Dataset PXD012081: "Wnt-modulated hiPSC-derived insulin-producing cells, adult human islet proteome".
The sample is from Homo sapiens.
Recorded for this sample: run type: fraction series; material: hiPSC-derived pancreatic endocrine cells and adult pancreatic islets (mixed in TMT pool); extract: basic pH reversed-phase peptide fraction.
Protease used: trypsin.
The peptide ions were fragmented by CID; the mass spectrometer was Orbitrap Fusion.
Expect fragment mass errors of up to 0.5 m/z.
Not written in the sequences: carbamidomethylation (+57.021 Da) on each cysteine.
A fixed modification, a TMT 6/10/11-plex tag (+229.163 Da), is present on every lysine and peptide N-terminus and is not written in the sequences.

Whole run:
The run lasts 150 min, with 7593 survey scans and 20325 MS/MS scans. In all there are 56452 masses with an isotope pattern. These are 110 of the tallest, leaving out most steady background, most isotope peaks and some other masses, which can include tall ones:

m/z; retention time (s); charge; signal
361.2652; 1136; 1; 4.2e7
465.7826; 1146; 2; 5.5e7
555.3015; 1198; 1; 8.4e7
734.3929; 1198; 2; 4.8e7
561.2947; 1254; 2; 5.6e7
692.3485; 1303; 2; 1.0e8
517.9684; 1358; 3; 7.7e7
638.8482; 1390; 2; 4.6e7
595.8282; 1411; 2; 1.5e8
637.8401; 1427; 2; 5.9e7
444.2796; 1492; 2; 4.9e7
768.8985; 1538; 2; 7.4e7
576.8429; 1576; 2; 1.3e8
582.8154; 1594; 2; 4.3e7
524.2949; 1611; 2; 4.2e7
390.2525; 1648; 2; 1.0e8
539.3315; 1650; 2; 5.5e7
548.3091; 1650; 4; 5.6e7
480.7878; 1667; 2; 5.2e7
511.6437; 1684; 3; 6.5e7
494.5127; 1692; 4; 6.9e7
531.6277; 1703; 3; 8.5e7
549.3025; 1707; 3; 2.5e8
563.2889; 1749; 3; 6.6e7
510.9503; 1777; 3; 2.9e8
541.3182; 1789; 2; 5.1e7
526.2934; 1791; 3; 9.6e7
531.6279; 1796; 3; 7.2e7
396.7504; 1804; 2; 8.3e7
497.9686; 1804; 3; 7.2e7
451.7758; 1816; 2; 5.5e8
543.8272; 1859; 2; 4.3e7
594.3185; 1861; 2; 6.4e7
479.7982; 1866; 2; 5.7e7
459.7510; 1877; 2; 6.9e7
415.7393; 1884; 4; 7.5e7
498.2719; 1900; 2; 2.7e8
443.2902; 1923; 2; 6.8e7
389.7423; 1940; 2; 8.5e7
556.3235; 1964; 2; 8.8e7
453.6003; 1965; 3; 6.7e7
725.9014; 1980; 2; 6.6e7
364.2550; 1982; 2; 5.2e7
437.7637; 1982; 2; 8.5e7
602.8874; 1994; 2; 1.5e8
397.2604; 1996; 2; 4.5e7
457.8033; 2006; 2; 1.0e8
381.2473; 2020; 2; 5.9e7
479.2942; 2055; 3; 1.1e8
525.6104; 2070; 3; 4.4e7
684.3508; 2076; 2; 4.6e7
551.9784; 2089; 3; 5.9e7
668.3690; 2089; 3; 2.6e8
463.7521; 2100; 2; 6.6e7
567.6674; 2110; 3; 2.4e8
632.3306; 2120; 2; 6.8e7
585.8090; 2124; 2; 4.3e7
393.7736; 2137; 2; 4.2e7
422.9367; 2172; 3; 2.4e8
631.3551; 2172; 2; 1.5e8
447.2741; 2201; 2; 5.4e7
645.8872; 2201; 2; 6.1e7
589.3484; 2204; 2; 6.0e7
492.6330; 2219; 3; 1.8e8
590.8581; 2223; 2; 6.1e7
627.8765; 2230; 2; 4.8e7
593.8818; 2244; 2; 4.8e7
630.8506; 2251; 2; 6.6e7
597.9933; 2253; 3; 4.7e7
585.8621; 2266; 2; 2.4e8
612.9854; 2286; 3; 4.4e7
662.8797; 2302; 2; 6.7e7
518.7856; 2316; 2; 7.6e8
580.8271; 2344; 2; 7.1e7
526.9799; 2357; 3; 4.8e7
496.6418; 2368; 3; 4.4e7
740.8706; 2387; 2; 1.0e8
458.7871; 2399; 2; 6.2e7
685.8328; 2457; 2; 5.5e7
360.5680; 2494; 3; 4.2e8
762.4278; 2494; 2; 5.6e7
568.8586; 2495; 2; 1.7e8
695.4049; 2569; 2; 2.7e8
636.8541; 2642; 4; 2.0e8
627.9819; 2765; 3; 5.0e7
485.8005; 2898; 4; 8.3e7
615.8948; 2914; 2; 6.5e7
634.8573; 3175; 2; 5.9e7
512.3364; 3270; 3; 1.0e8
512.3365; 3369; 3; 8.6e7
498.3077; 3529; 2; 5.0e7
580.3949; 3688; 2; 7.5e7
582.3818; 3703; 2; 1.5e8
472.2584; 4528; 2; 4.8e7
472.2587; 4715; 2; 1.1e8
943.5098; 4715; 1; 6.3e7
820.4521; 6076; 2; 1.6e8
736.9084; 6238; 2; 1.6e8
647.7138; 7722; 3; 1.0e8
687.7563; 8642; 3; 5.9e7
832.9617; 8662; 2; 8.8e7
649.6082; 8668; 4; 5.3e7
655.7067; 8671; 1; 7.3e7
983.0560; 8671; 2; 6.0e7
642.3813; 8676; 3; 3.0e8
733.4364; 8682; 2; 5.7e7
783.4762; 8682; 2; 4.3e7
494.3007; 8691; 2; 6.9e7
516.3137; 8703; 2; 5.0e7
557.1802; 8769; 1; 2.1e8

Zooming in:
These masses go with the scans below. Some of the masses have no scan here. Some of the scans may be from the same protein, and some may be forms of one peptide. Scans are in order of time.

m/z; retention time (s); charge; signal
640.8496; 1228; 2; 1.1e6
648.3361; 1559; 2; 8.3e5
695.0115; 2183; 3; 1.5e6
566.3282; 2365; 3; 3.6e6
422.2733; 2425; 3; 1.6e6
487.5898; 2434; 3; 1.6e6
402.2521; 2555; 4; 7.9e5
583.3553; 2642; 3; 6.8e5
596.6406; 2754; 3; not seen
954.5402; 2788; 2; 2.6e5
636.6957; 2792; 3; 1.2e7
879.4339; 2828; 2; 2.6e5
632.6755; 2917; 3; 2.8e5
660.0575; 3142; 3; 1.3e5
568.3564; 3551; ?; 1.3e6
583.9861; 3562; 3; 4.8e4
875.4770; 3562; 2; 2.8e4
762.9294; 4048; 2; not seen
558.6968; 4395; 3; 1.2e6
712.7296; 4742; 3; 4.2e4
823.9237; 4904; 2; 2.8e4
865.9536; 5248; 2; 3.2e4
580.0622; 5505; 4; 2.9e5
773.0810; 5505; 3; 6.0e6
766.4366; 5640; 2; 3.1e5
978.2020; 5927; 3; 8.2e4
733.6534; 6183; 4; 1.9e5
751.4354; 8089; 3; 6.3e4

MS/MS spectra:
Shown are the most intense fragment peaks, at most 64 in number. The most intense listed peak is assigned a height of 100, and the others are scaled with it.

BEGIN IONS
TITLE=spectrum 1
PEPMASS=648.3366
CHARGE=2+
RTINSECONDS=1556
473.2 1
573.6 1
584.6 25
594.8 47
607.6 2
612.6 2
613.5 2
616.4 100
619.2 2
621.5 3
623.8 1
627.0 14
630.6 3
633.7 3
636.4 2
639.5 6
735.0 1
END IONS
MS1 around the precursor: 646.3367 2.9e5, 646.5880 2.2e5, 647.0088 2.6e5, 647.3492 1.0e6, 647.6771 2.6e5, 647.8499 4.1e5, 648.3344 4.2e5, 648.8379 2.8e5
Putative peptide: M[+15.9949]ENLM[+15.9949]QIR (possible)
Protein: D-ribitol-5-phosphate cytidylyltransferase (CRPPA, A4D126), if the peptide is right
Ions assigned: p-H2O^2 639.5

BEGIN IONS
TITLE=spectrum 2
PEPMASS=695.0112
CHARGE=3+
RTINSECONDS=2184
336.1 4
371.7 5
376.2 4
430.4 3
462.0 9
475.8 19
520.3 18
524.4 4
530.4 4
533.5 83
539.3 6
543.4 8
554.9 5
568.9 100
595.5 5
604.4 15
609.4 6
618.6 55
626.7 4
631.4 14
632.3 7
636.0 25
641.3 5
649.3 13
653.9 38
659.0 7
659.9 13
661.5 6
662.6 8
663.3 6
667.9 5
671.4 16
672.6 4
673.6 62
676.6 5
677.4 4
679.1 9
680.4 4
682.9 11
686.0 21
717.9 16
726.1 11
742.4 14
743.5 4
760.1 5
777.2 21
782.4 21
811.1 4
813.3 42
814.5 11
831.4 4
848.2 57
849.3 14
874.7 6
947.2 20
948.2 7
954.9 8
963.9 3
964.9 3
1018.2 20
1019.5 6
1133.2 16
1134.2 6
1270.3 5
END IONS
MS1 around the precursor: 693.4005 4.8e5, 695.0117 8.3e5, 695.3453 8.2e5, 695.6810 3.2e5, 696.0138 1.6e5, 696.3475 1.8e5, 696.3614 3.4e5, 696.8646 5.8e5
Putative peptide: EAIQAAHDAVAQEGQCR (confident)
Protein: Ubiquitin carboxyl-terminal hydrolase isozyme L1 (UCHL1, P09936)
Ions assigned: b7^2 475.8, y4 520.3, b8^2 533.5, b9^2 568.9, b10^2 618.6, y11^2 636.0, y5 649.3, b11^2 653.9, y12-NH3^2 or y12-H2O^2 662.6, y12^2 or b4 671.4, b12^2 717.9, b5 742.4, b5 isotope 743.5, y6 777.2, b13^2 782.4, b14^2 811.1, b6 813.3, y7 848.2, y7 isotope 849.3, y8 947.2, y8 isotope 948.2, b16^2 954.9, y9 1018.2, y10 1133.2, y10 isotope 1134.2, y11 1270.3

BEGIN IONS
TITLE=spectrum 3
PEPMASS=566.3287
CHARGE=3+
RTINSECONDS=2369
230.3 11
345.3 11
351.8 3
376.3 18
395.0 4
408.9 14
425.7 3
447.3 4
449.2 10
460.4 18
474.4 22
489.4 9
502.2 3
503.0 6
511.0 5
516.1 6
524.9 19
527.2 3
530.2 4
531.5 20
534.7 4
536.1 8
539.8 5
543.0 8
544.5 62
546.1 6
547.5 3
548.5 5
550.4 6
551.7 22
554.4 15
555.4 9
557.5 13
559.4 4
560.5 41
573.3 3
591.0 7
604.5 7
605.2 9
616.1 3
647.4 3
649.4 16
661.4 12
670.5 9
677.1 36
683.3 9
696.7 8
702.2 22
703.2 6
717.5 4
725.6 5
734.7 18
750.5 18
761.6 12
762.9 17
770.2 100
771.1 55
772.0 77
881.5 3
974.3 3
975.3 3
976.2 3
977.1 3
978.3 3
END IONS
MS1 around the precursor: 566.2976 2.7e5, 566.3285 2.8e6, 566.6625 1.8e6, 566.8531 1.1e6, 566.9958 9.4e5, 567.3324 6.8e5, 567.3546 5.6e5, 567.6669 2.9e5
Putative peptide: DKNMTCIK (confident)
Protein: DNA topoisomerase 2-beta (TOP2B, Q02880)
Ions assigned: b1 345.3, b2^2 351.8, y1 376.3, b3^2 408.9, b4^2 474.4, y2 489.4, b5^2 524.9, p-H2O^3 560.5, b6^2 605.2, y3 649.4, b7^2 661.4, y7^2 677.1, y4 750.5, y5 881.5

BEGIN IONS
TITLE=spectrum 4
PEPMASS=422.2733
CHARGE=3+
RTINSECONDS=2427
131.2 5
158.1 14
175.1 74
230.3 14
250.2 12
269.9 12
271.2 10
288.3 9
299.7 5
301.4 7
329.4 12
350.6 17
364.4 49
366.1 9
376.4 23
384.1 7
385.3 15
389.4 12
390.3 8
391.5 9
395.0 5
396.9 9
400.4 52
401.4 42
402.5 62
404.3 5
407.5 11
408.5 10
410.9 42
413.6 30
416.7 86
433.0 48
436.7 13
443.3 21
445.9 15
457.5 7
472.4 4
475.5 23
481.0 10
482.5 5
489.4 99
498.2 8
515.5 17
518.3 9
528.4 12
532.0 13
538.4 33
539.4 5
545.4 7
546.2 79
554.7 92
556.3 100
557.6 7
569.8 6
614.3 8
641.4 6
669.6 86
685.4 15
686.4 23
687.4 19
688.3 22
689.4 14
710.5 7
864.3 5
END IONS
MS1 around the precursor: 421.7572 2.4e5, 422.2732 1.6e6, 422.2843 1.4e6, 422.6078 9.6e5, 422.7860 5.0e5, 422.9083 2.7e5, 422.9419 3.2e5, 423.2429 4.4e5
Putative peptide: IRVEHIIR (confident)
Protein: IST1 homolog (IST1, P53990)
Ions assigned: y1-NH3 158.1, y1 175.1, y4^2 269.9, y2-NH3 271.2, y2 288.3, b3^2 299.7, b4^2 364.4, y6^2 384.1, p-H2O^3 416.7, b5^2 433.0, b2-NH3 482.5, b6^2 489.4, y4 538.4, y4 isotope 539.4, b7^2 546.2, b4-NH3 710.5

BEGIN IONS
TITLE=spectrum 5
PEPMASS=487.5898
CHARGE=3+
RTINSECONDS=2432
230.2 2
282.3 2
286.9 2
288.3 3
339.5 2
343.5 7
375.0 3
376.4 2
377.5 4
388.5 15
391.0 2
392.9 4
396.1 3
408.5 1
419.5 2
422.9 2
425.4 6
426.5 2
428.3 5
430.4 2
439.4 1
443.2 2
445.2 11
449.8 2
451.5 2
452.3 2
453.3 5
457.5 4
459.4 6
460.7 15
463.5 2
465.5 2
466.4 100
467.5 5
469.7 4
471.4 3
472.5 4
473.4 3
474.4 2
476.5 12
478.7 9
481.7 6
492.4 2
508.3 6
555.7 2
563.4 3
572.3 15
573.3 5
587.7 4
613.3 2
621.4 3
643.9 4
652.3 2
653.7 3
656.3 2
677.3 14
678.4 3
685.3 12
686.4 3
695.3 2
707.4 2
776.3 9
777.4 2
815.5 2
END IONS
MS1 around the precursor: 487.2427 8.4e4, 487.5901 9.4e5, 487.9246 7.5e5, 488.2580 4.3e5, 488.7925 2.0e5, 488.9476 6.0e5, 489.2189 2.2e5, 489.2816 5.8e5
Putative peptide: M[+15.9949]DANVLM[+15.9949]HLR (confident)
Protein: tRNA (guanine(27)-N(2))-dimethyltransferase (TRMT1L, Q7Z2T5)
Ions assigned: y2 288.3, b5^2 388.5, y6^2 392.9, y3 425.4, y3 isotope 426.5, b6^2 445.2, b3 563.4, y4 572.3, y4 isotope 573.3, b9^2 643.9, b4 677.3, b4 isotope 678.4, y5 685.3, y5 isotope 686.4, b5 776.3, b5 isotope 777.4

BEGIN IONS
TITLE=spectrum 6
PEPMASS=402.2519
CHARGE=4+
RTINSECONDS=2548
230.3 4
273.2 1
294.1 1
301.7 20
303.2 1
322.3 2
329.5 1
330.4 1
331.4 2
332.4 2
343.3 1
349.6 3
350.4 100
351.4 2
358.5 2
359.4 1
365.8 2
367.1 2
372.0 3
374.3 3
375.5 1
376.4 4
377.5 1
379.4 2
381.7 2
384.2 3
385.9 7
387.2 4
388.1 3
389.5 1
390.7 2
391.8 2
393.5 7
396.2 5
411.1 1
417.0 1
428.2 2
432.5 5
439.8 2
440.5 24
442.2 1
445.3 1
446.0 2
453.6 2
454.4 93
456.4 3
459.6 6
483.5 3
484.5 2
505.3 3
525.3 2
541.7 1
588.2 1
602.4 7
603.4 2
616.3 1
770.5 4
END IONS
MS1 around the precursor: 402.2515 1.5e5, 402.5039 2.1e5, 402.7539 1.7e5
Putative peptide: RLSALHPPEK (confident)
Protein: Signal recognition particle receptor subunit alpha (SRPRA, P08240)
Ions assigned: y3^2 301.7, y4^2 350.4, b5^2 385.9, b6^2 454.4, y2 505.3, y3 602.4, y3 isotope 603.4, b5 770.5

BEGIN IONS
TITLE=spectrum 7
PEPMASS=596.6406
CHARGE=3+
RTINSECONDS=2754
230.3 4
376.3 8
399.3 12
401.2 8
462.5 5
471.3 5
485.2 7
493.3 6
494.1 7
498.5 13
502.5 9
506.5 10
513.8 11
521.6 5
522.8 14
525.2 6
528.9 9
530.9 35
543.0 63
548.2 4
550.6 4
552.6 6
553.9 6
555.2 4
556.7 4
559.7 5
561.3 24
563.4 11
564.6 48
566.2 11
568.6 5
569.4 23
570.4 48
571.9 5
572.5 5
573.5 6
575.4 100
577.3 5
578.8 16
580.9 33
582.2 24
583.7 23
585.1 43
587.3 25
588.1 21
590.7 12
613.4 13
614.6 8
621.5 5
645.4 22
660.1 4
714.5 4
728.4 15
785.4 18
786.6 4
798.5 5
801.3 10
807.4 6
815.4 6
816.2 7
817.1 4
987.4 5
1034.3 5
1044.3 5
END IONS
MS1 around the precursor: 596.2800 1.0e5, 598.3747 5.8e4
Putative peptide: LAQSN[+0.9840]GWGVM[+15.9949]VSHR (possible) or LAQ[+0.9840]SNGW[+15.9949]GVMVSHR (unlikely) or LAQ[+0.9840]SNGWGVM[+15.9949]VSHR (unlikely)
Protein: Beta-enolase (ENO3, P13929)
Ions assigned for the first candidate: y3 399.3, y7^2 401.2, y4 498.5, b8-H2O^2 or y9-H2O^2 513.8, y9^2 or b8^2 522.8, b9-H2O^2 563.4, b9^2 572.5, y5 645.4, y7 or b6 801.3, b13^2 807.4

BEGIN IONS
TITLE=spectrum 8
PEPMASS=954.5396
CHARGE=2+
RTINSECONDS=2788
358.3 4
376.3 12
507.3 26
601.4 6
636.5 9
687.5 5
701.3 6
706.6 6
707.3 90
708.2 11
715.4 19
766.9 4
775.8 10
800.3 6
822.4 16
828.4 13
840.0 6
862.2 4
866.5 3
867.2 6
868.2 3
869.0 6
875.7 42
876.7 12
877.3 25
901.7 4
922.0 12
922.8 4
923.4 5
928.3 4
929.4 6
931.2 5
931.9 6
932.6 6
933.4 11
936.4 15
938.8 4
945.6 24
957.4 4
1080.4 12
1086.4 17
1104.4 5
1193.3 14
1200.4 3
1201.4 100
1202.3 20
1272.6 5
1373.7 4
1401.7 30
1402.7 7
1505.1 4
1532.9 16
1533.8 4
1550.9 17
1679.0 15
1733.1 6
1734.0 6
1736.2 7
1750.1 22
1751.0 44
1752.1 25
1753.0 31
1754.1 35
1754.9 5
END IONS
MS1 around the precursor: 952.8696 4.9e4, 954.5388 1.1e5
Putative peptide: QKLEEDAEMK (confident)
Protein: Lupus La protein (SSB, P05455)
Ions assigned: y1 376.3, y2 507.3, y3 636.5, a2 687.5, y4 707.3, y4 isotope 708.2, b2 715.4, y9^2 775.8, y5 822.4, b3 828.4, a4 929.4, y6-H2O 933.4, p-H2O^2 945.6, b4 957.4, y7 1080.4, b5 1086.4, y8 1193.3, b6 1201.4, b6 isotope 1202.3, b7 1272.6, a8 1373.7, b8 1401.7, b8 isotope 1402.7, b9 or y9-H2O 1532.9, y9 1550.9

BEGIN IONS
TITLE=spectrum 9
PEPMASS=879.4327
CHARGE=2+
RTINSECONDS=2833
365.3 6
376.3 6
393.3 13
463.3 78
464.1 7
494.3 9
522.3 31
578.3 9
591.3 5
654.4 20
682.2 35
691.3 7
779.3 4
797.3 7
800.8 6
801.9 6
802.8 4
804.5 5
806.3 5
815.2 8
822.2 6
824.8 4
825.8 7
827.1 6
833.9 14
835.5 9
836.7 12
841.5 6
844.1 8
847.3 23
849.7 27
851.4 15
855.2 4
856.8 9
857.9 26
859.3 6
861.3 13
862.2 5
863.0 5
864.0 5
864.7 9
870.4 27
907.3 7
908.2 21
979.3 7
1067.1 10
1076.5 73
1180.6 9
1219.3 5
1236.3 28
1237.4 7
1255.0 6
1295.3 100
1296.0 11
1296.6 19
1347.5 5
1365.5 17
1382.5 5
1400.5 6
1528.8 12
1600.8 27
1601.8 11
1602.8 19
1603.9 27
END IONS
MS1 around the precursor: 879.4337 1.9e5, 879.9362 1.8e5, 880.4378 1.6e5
Putative peptide: YECPAGCLDSK (confident)
Protein: Cysteine-rich secretory protein LCCL domain-containing 1 (CRISPLD1, Q9H336)
Ions assigned: a1 365.3, y1 376.3, b1 393.3, y2 463.3, y2 isotope 464.1, a2 494.3, b2 522.3, y3 578.3, a3 654.4, b3 682.2, y4 691.3, b4 779.3, y5 851.4, p-H2O^2 870.4, b6 907.3, y6 908.2, y7 979.3, y8 1076.5, b8 1180.6, y9 1236.3, y9 isotope 1237.4, b9 1295.3, y10-H2O 1347.5, y10 1365.5, b10 1382.5

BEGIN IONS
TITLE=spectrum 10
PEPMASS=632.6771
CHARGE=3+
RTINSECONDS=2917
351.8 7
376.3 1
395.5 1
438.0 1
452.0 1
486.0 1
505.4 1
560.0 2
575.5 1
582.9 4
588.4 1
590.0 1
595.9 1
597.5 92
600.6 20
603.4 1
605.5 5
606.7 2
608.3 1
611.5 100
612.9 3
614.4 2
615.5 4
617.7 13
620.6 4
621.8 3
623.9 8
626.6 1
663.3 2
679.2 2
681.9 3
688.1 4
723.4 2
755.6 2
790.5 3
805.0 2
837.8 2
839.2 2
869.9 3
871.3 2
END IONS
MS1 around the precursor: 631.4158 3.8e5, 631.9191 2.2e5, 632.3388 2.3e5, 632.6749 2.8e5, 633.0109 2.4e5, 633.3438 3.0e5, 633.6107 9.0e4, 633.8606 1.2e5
Putative peptide: KDSISEDEM[+15.9949]VLR (confident)
Protein: WD and tetratricopeptide repeats protein 1 (WDTC1, Q8N5D0)
Ions assigned: b2^2 351.8, y10^2 597.5, b7^2 617.7, b8^2 681.9

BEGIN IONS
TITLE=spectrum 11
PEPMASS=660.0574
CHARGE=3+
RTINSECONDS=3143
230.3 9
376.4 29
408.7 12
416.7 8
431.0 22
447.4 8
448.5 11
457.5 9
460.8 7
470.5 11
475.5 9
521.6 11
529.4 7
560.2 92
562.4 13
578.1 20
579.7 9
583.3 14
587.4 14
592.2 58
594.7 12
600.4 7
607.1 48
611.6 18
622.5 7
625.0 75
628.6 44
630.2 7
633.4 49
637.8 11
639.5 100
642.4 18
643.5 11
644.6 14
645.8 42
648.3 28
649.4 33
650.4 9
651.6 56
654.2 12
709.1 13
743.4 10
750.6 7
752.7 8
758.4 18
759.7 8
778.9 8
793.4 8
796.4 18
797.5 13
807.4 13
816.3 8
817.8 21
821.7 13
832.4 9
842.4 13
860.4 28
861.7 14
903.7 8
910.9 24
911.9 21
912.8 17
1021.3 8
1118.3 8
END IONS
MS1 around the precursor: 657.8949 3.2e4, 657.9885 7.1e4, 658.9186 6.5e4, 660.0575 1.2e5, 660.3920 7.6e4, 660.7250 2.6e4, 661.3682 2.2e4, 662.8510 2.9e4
Putative peptide: DKGTPPQFSSVK (confident)
Protein: Protocadherin Fat 1 (FAT1, Q14517)
Ions assigned: y1 376.4, b4^2 431.0, y2 475.5, y8^2 560.2, y3 562.4, b7^2 592.2, y4 649.4, y4 isotope 650.4, p-H2O^3 654.2, b9^2 709.1, b10-H2O^2 743.4, b10^2 752.7, b3 759.7, y5 796.4, y11^2 817.8, b4 860.4, y7 1021.3

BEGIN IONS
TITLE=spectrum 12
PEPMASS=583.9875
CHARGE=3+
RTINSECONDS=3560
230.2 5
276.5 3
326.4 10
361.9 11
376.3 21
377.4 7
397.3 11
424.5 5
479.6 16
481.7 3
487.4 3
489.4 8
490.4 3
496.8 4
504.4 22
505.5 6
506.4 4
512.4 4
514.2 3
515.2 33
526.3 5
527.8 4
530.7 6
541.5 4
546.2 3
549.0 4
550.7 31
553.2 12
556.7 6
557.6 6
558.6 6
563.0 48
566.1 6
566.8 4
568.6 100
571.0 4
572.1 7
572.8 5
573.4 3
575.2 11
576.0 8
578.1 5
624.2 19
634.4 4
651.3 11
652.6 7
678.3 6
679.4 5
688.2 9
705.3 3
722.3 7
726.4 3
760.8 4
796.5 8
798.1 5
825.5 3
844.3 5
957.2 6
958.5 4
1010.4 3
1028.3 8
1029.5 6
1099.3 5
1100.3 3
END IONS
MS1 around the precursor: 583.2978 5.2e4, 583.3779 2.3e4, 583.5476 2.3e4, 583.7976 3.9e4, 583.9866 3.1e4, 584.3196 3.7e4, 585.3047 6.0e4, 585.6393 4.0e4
Putative peptide: QLEDELAAM[+15.9949]QK (confident)
Protein: Tropomyosin alpha-3 chain (TPM3, P06753)
Ions assigned: y3^2 326.4, y4^2 361.9, y1 376.3, y1 isotope 377.4, y5^2 397.3, b6^2 479.6, y2 504.4, y2 isotope 505.5, b7^2 515.2, b8^2 550.7, b9^2 624.2, y3 651.3, b10^2 or y10-H2O^2 688.2, y4-NH3 705.3, y4 722.3, b5 844.3, b7 1028.3, b7 isotope 1029.5

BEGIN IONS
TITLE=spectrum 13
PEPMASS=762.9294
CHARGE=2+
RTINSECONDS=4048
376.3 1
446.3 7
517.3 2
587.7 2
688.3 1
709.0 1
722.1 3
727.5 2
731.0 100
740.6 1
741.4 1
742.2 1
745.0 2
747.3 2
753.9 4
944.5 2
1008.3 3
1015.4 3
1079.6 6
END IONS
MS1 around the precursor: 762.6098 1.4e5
Putative peptide: TDAPLM[+15.9949]QFK (probable)
Protein: tRNA (guanine(27)-N(2))-dimethyltransferase (TRMT1L, Q7Z2T5)
Ions assigned: y1 376.3, b2 446.3, b3 517.3, b5 727.5, p-H2O^2 753.9, y7 1079.6

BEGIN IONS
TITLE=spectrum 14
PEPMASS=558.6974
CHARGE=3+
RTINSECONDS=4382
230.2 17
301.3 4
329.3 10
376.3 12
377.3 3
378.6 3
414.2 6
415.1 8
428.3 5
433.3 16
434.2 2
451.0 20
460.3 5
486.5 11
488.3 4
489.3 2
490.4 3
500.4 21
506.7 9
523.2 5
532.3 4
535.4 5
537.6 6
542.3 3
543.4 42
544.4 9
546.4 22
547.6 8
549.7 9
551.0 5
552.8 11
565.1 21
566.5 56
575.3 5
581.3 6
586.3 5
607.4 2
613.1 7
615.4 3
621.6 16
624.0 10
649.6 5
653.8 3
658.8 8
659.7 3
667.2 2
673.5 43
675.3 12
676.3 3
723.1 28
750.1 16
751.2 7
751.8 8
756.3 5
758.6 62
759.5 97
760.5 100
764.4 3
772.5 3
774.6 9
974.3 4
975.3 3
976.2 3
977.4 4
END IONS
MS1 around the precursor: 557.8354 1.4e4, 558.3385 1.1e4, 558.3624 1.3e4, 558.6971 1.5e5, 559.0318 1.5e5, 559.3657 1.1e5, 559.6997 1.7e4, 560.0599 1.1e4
Putative peptide: VVDKVEIGK (confident)
Protein: Nuclear pore membrane glycoprotein 210 (NUP210, Q8TEM1)
Ions assigned: a1 301.3, b1 329.3, y1 376.3, y1 isotope 377.3, b2 428.3, y2 433.3, y2 isotope 434.2, b4^2 451.0, b5^2 500.4, b3 543.4, b3 isotope 544.4, y3 546.4, p-H2O^3 552.8, b6^2 565.1, y6^2 566.5, b7^2 621.6, y7^2 624.0, y8^2 673.5, y5 774.6

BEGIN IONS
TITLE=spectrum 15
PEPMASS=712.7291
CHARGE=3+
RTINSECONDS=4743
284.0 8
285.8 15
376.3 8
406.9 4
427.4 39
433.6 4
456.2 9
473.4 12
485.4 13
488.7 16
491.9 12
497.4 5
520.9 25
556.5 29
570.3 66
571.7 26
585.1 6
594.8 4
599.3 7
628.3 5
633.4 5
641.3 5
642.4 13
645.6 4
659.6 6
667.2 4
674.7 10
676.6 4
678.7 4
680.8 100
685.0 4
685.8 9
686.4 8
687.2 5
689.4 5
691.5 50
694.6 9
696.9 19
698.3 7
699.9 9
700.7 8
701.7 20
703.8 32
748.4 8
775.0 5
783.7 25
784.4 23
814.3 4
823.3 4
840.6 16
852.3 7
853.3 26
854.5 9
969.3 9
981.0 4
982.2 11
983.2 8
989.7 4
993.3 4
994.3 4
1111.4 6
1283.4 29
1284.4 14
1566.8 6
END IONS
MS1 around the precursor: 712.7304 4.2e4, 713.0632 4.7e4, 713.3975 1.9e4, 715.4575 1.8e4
Putative peptide: QLQLQEAAGDPDAPPK (confident)
Protein: Zinc finger TRAF-type-containing protein 1 (ZFTRAF1, P0DTL6)
Ions assigned: y3^2 285.8, y1 376.3, y6^2 427.4, y2-NH3 456.2, y2 473.4, b7^2 520.9, b8^2 556.5, y3 570.3, b9^2 585.1, b3 599.3, b10-H2O^2 633.4, y4 641.3, b10^2 642.4, y12-H2O^2 703.8, b12^2 748.4, b13-H2O^2 775.0, b13^2 783.7, b5 840.6, y6 853.3, b6 969.3, b10 1283.4, b10 isotope 1284.4, b13 1566.8

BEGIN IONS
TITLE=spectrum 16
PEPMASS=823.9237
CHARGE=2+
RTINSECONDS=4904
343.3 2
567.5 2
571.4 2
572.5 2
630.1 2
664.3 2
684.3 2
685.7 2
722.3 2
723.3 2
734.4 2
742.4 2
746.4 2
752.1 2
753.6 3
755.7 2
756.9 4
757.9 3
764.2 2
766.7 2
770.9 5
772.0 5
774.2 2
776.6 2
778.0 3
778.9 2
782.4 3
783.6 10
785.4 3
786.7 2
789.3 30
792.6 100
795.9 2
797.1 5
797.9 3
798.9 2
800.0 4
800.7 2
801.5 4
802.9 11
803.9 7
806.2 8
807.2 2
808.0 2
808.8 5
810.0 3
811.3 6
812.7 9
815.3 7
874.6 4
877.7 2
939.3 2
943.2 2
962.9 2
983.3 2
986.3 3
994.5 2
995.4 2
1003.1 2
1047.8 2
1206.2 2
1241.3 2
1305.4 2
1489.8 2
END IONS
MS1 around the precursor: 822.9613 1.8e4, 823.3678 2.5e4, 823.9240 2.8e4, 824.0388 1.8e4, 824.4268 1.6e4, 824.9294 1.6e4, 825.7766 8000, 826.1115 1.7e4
Putative peptide: none found

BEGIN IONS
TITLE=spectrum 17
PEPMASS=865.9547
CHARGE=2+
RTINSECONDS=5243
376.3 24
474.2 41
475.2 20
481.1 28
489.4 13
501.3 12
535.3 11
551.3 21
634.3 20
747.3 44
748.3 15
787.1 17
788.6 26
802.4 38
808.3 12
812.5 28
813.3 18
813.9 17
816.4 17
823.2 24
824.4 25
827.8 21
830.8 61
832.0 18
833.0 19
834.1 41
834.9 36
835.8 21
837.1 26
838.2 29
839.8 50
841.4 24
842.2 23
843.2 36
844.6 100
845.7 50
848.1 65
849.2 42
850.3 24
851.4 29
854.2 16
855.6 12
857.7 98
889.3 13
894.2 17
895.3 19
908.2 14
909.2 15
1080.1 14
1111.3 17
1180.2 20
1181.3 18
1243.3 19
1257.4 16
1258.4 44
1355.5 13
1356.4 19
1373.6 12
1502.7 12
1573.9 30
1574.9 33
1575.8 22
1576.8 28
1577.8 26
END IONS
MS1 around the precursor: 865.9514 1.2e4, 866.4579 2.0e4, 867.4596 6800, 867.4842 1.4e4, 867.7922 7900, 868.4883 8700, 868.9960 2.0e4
Putative peptide: EDFSEAGNYLK (probable)
Protein: Thioredoxin domain-containing protein 16 (TXNDC16, Q9P2K2)
Ions assigned: y1 376.3, b2 474.2, y2 489.4, y3-H2O 634.3, b10 1355.5

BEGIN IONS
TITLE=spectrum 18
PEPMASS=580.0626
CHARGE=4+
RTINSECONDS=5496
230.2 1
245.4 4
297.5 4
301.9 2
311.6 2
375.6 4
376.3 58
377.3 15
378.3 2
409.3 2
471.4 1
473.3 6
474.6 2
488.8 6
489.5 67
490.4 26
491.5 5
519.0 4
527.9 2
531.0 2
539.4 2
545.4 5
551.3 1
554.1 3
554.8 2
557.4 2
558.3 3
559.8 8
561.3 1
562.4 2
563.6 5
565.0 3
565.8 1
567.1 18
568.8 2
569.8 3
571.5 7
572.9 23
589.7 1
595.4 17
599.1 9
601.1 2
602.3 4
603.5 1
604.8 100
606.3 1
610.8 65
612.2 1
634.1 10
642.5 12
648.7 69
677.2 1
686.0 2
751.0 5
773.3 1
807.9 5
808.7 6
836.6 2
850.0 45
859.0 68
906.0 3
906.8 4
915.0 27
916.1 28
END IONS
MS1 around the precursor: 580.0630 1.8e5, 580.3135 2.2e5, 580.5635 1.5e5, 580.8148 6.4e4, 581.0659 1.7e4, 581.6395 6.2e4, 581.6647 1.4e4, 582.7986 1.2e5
Putative peptide: M[+15.9949]PFPVNHGASSEDTLLK (confident)
Protein: Ubiquitin carboxyl-terminal hydrolase isozyme L1 (UCHL1, P09936)
Ions assigned: y1 376.3, y2 489.5, y2 isotope 490.4, b8^2 563.6, b9^2 599.1, b10^2 642.5, b13^2 807.9, b15^2 915.0

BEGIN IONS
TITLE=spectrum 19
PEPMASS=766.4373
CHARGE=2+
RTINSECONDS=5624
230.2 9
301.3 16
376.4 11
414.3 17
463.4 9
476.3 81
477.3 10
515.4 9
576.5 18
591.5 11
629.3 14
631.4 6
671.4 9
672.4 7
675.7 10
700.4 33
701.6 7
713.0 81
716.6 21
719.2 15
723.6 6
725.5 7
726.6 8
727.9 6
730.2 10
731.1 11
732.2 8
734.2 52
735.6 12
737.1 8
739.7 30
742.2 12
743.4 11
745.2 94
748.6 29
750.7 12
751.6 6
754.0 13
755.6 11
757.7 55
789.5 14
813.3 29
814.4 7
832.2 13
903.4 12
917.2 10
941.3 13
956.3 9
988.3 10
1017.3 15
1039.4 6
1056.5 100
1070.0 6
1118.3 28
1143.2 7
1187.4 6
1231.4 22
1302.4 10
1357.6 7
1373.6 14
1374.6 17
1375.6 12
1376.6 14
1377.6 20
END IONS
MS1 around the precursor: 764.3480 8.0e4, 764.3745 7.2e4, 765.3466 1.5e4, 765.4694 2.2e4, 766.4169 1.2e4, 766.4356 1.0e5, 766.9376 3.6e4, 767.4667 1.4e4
Putative peptide: none found

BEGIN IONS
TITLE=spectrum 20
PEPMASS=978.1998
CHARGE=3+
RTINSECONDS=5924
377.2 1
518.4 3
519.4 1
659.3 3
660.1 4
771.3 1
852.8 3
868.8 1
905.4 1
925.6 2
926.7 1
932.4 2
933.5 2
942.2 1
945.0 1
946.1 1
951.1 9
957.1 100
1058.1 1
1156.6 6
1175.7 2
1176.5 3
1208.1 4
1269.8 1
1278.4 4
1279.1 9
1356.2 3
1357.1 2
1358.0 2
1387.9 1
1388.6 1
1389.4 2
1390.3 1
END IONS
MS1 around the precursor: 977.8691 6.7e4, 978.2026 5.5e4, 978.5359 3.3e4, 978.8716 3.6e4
Putative peptide: M[+15.9949]PFPVNHGASSEDTLLKDAAK isolated at M+1 (possible) or M[+15.9949]PFPVN[+0.9840]HGASSEDTLLKDAAK (unlikely)
Protein: Ubiquitin carboxyl-terminal hydrolase isozyme L1 (UCHL1, P09936)
Ions assigned for the first candidate: y3 518.4, y3 isotope 519.4, y8^2 659.3, y14^2 932.4, y18^2 1156.6, b18^2 1208.1, y20^2 1278.4, b20^2 1279.1

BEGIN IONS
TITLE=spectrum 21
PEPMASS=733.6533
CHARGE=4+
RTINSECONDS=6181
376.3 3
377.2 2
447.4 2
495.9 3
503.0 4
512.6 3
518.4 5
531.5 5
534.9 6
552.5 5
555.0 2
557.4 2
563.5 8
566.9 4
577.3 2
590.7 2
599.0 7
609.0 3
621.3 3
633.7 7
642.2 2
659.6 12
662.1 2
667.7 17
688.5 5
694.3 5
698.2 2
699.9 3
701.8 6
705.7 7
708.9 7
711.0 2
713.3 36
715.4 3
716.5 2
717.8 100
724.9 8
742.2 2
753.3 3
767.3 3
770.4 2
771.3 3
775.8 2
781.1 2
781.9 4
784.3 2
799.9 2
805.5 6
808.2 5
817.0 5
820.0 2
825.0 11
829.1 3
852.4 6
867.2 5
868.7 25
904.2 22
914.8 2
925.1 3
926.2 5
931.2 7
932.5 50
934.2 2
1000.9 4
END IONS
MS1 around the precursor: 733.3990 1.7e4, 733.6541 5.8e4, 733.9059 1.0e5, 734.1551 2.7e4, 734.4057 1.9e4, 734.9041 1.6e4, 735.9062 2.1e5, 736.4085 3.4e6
Putative peptide: M[+15.9949]PFPVNHGASSEDTLLKDAAK (confident)
Protein: Ubiquitin carboxyl-terminal hydrolase isozyme L1 (UCHL1, P09936)
Ions assigned: y1 376.3, y3 518.4, b3 621.3, y8^2 659.6, y15^3 667.7, y11^2 825.0, y12^2 868.7, y13^2 904.2, y14^2 932.5

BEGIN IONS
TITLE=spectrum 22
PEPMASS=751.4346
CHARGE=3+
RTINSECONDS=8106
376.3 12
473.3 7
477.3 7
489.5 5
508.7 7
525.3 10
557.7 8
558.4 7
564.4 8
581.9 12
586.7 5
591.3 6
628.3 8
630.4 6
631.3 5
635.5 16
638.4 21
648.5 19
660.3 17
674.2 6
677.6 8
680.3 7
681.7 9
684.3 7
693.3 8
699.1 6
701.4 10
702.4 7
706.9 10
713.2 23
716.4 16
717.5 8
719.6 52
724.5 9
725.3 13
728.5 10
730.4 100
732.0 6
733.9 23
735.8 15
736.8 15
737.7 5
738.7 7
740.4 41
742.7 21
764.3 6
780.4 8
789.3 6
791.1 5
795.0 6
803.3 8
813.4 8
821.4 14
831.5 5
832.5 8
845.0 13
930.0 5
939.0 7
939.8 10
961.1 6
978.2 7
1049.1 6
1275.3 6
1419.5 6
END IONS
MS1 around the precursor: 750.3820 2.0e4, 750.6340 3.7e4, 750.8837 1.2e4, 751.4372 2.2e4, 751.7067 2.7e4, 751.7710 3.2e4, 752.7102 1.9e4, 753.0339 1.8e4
Putative peptide: KEWLVGM[+15.9949]LGAESTK (confident)
Protein: DNA topoisomerase 2-beta (TOP2B, Q02880)
Ions assigned: y1 376.3, y2 477.3, y3 564.4, b7^2 660.3, y4 693.3, b2 or b8^2 716.4, b9-H2O^2 735.8, y5 764.3, b10^2 780.4, y6-H2O 803.3, y6 821.4, b11^2 845.0, b13-H2O^2 930.0, b13^2 939.0

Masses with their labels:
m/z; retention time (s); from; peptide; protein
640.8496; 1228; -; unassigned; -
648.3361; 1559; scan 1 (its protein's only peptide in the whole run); M[+15.9949]ENLM[+15.9949]QIR (uncertain); CRPPA, if the peptide is right (rests on one peptide)
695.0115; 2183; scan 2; EAIQAAHDAVAQEGQCR; UCHL1
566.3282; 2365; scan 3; DKNMTCIK; TOP2B
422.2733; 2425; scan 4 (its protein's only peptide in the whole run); IRVEHIIR; IST1 (rests on one peptide)
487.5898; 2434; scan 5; M[+15.9949]DANVLM[+15.9949]HLR; TRMT1L
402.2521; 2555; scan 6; RLSALHPPEK; SRPRA
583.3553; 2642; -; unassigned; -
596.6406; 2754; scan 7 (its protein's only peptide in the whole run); LAQSN[+0.9840]GWGVM[+15.9949]VSHR (site uncertain); ENO3 (rests on one peptide)
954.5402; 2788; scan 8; QKLEEDAEMK; SSB
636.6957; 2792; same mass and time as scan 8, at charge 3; QKLEEDAEMK; SSB
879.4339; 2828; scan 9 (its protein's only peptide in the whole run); YECPAGCLDSK; CRISPLD1 (rests on one peptide)
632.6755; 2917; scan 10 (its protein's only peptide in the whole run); KDSISEDEM[+15.9949]VLR; WDTC1 (rests on one peptide)
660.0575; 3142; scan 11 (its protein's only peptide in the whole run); DKGTPPQFSSVK; FAT1 (rests on one peptide)
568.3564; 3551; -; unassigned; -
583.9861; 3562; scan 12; QLEDELAAM[+15.9949]QK; TPM3
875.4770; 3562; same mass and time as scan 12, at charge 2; QLEDELAAM[+15.9949]QK; TPM3
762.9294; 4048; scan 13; TDAPLM[+15.9949]QFK; TRMT1L
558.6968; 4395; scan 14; VVDKVEIGK; NUP210
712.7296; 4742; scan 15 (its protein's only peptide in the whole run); QLQLQEAAGDPDAPPK; ZFTRAF1 (rests on one peptide)
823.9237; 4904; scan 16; unassigned; -
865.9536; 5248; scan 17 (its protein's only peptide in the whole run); EDFSEAGNYLK; TXNDC16 (rests on one peptide)
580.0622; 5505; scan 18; M[+15.9949]PFPVNHGASSEDTLLK; UCHL1
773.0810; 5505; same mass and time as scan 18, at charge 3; M[+15.9949]PFPVNHGASSEDTLLK; UCHL1
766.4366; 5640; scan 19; unassigned; -
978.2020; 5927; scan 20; M[+15.9949]PFPVNHGASSEDTLLKDAAK isolated at M+1 (uncertain); UCHL1
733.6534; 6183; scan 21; M[+15.9949]PFPVNHGASSEDTLLKDAAK; UCHL1
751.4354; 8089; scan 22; KEWLVGM[+15.9949]LGAESTK; TOP2B

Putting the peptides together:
- Scans 2, 18, 20 and 21: 3 peptides of Ubiquitin carboxyl-terminal hydrolase isozyme L1 (UCHL1, P09936). These scans cover residues 137-153 and 179-199 of its 223 residues.
- Scans 3 and 22: 2 peptides of DNA topoisomerase 2-beta (TOP2B, Q02880). These scans cover residues 120-127 and 1055-1068 of its 1626 residues.
- Scans 5 and 13: 2 peptides of tRNA (guanine(27)-N(2))-dimethyltransferase (TRMT1L, Q7Z2T5). These scans cover residues 356-365 and 677-685 of its 733 residues.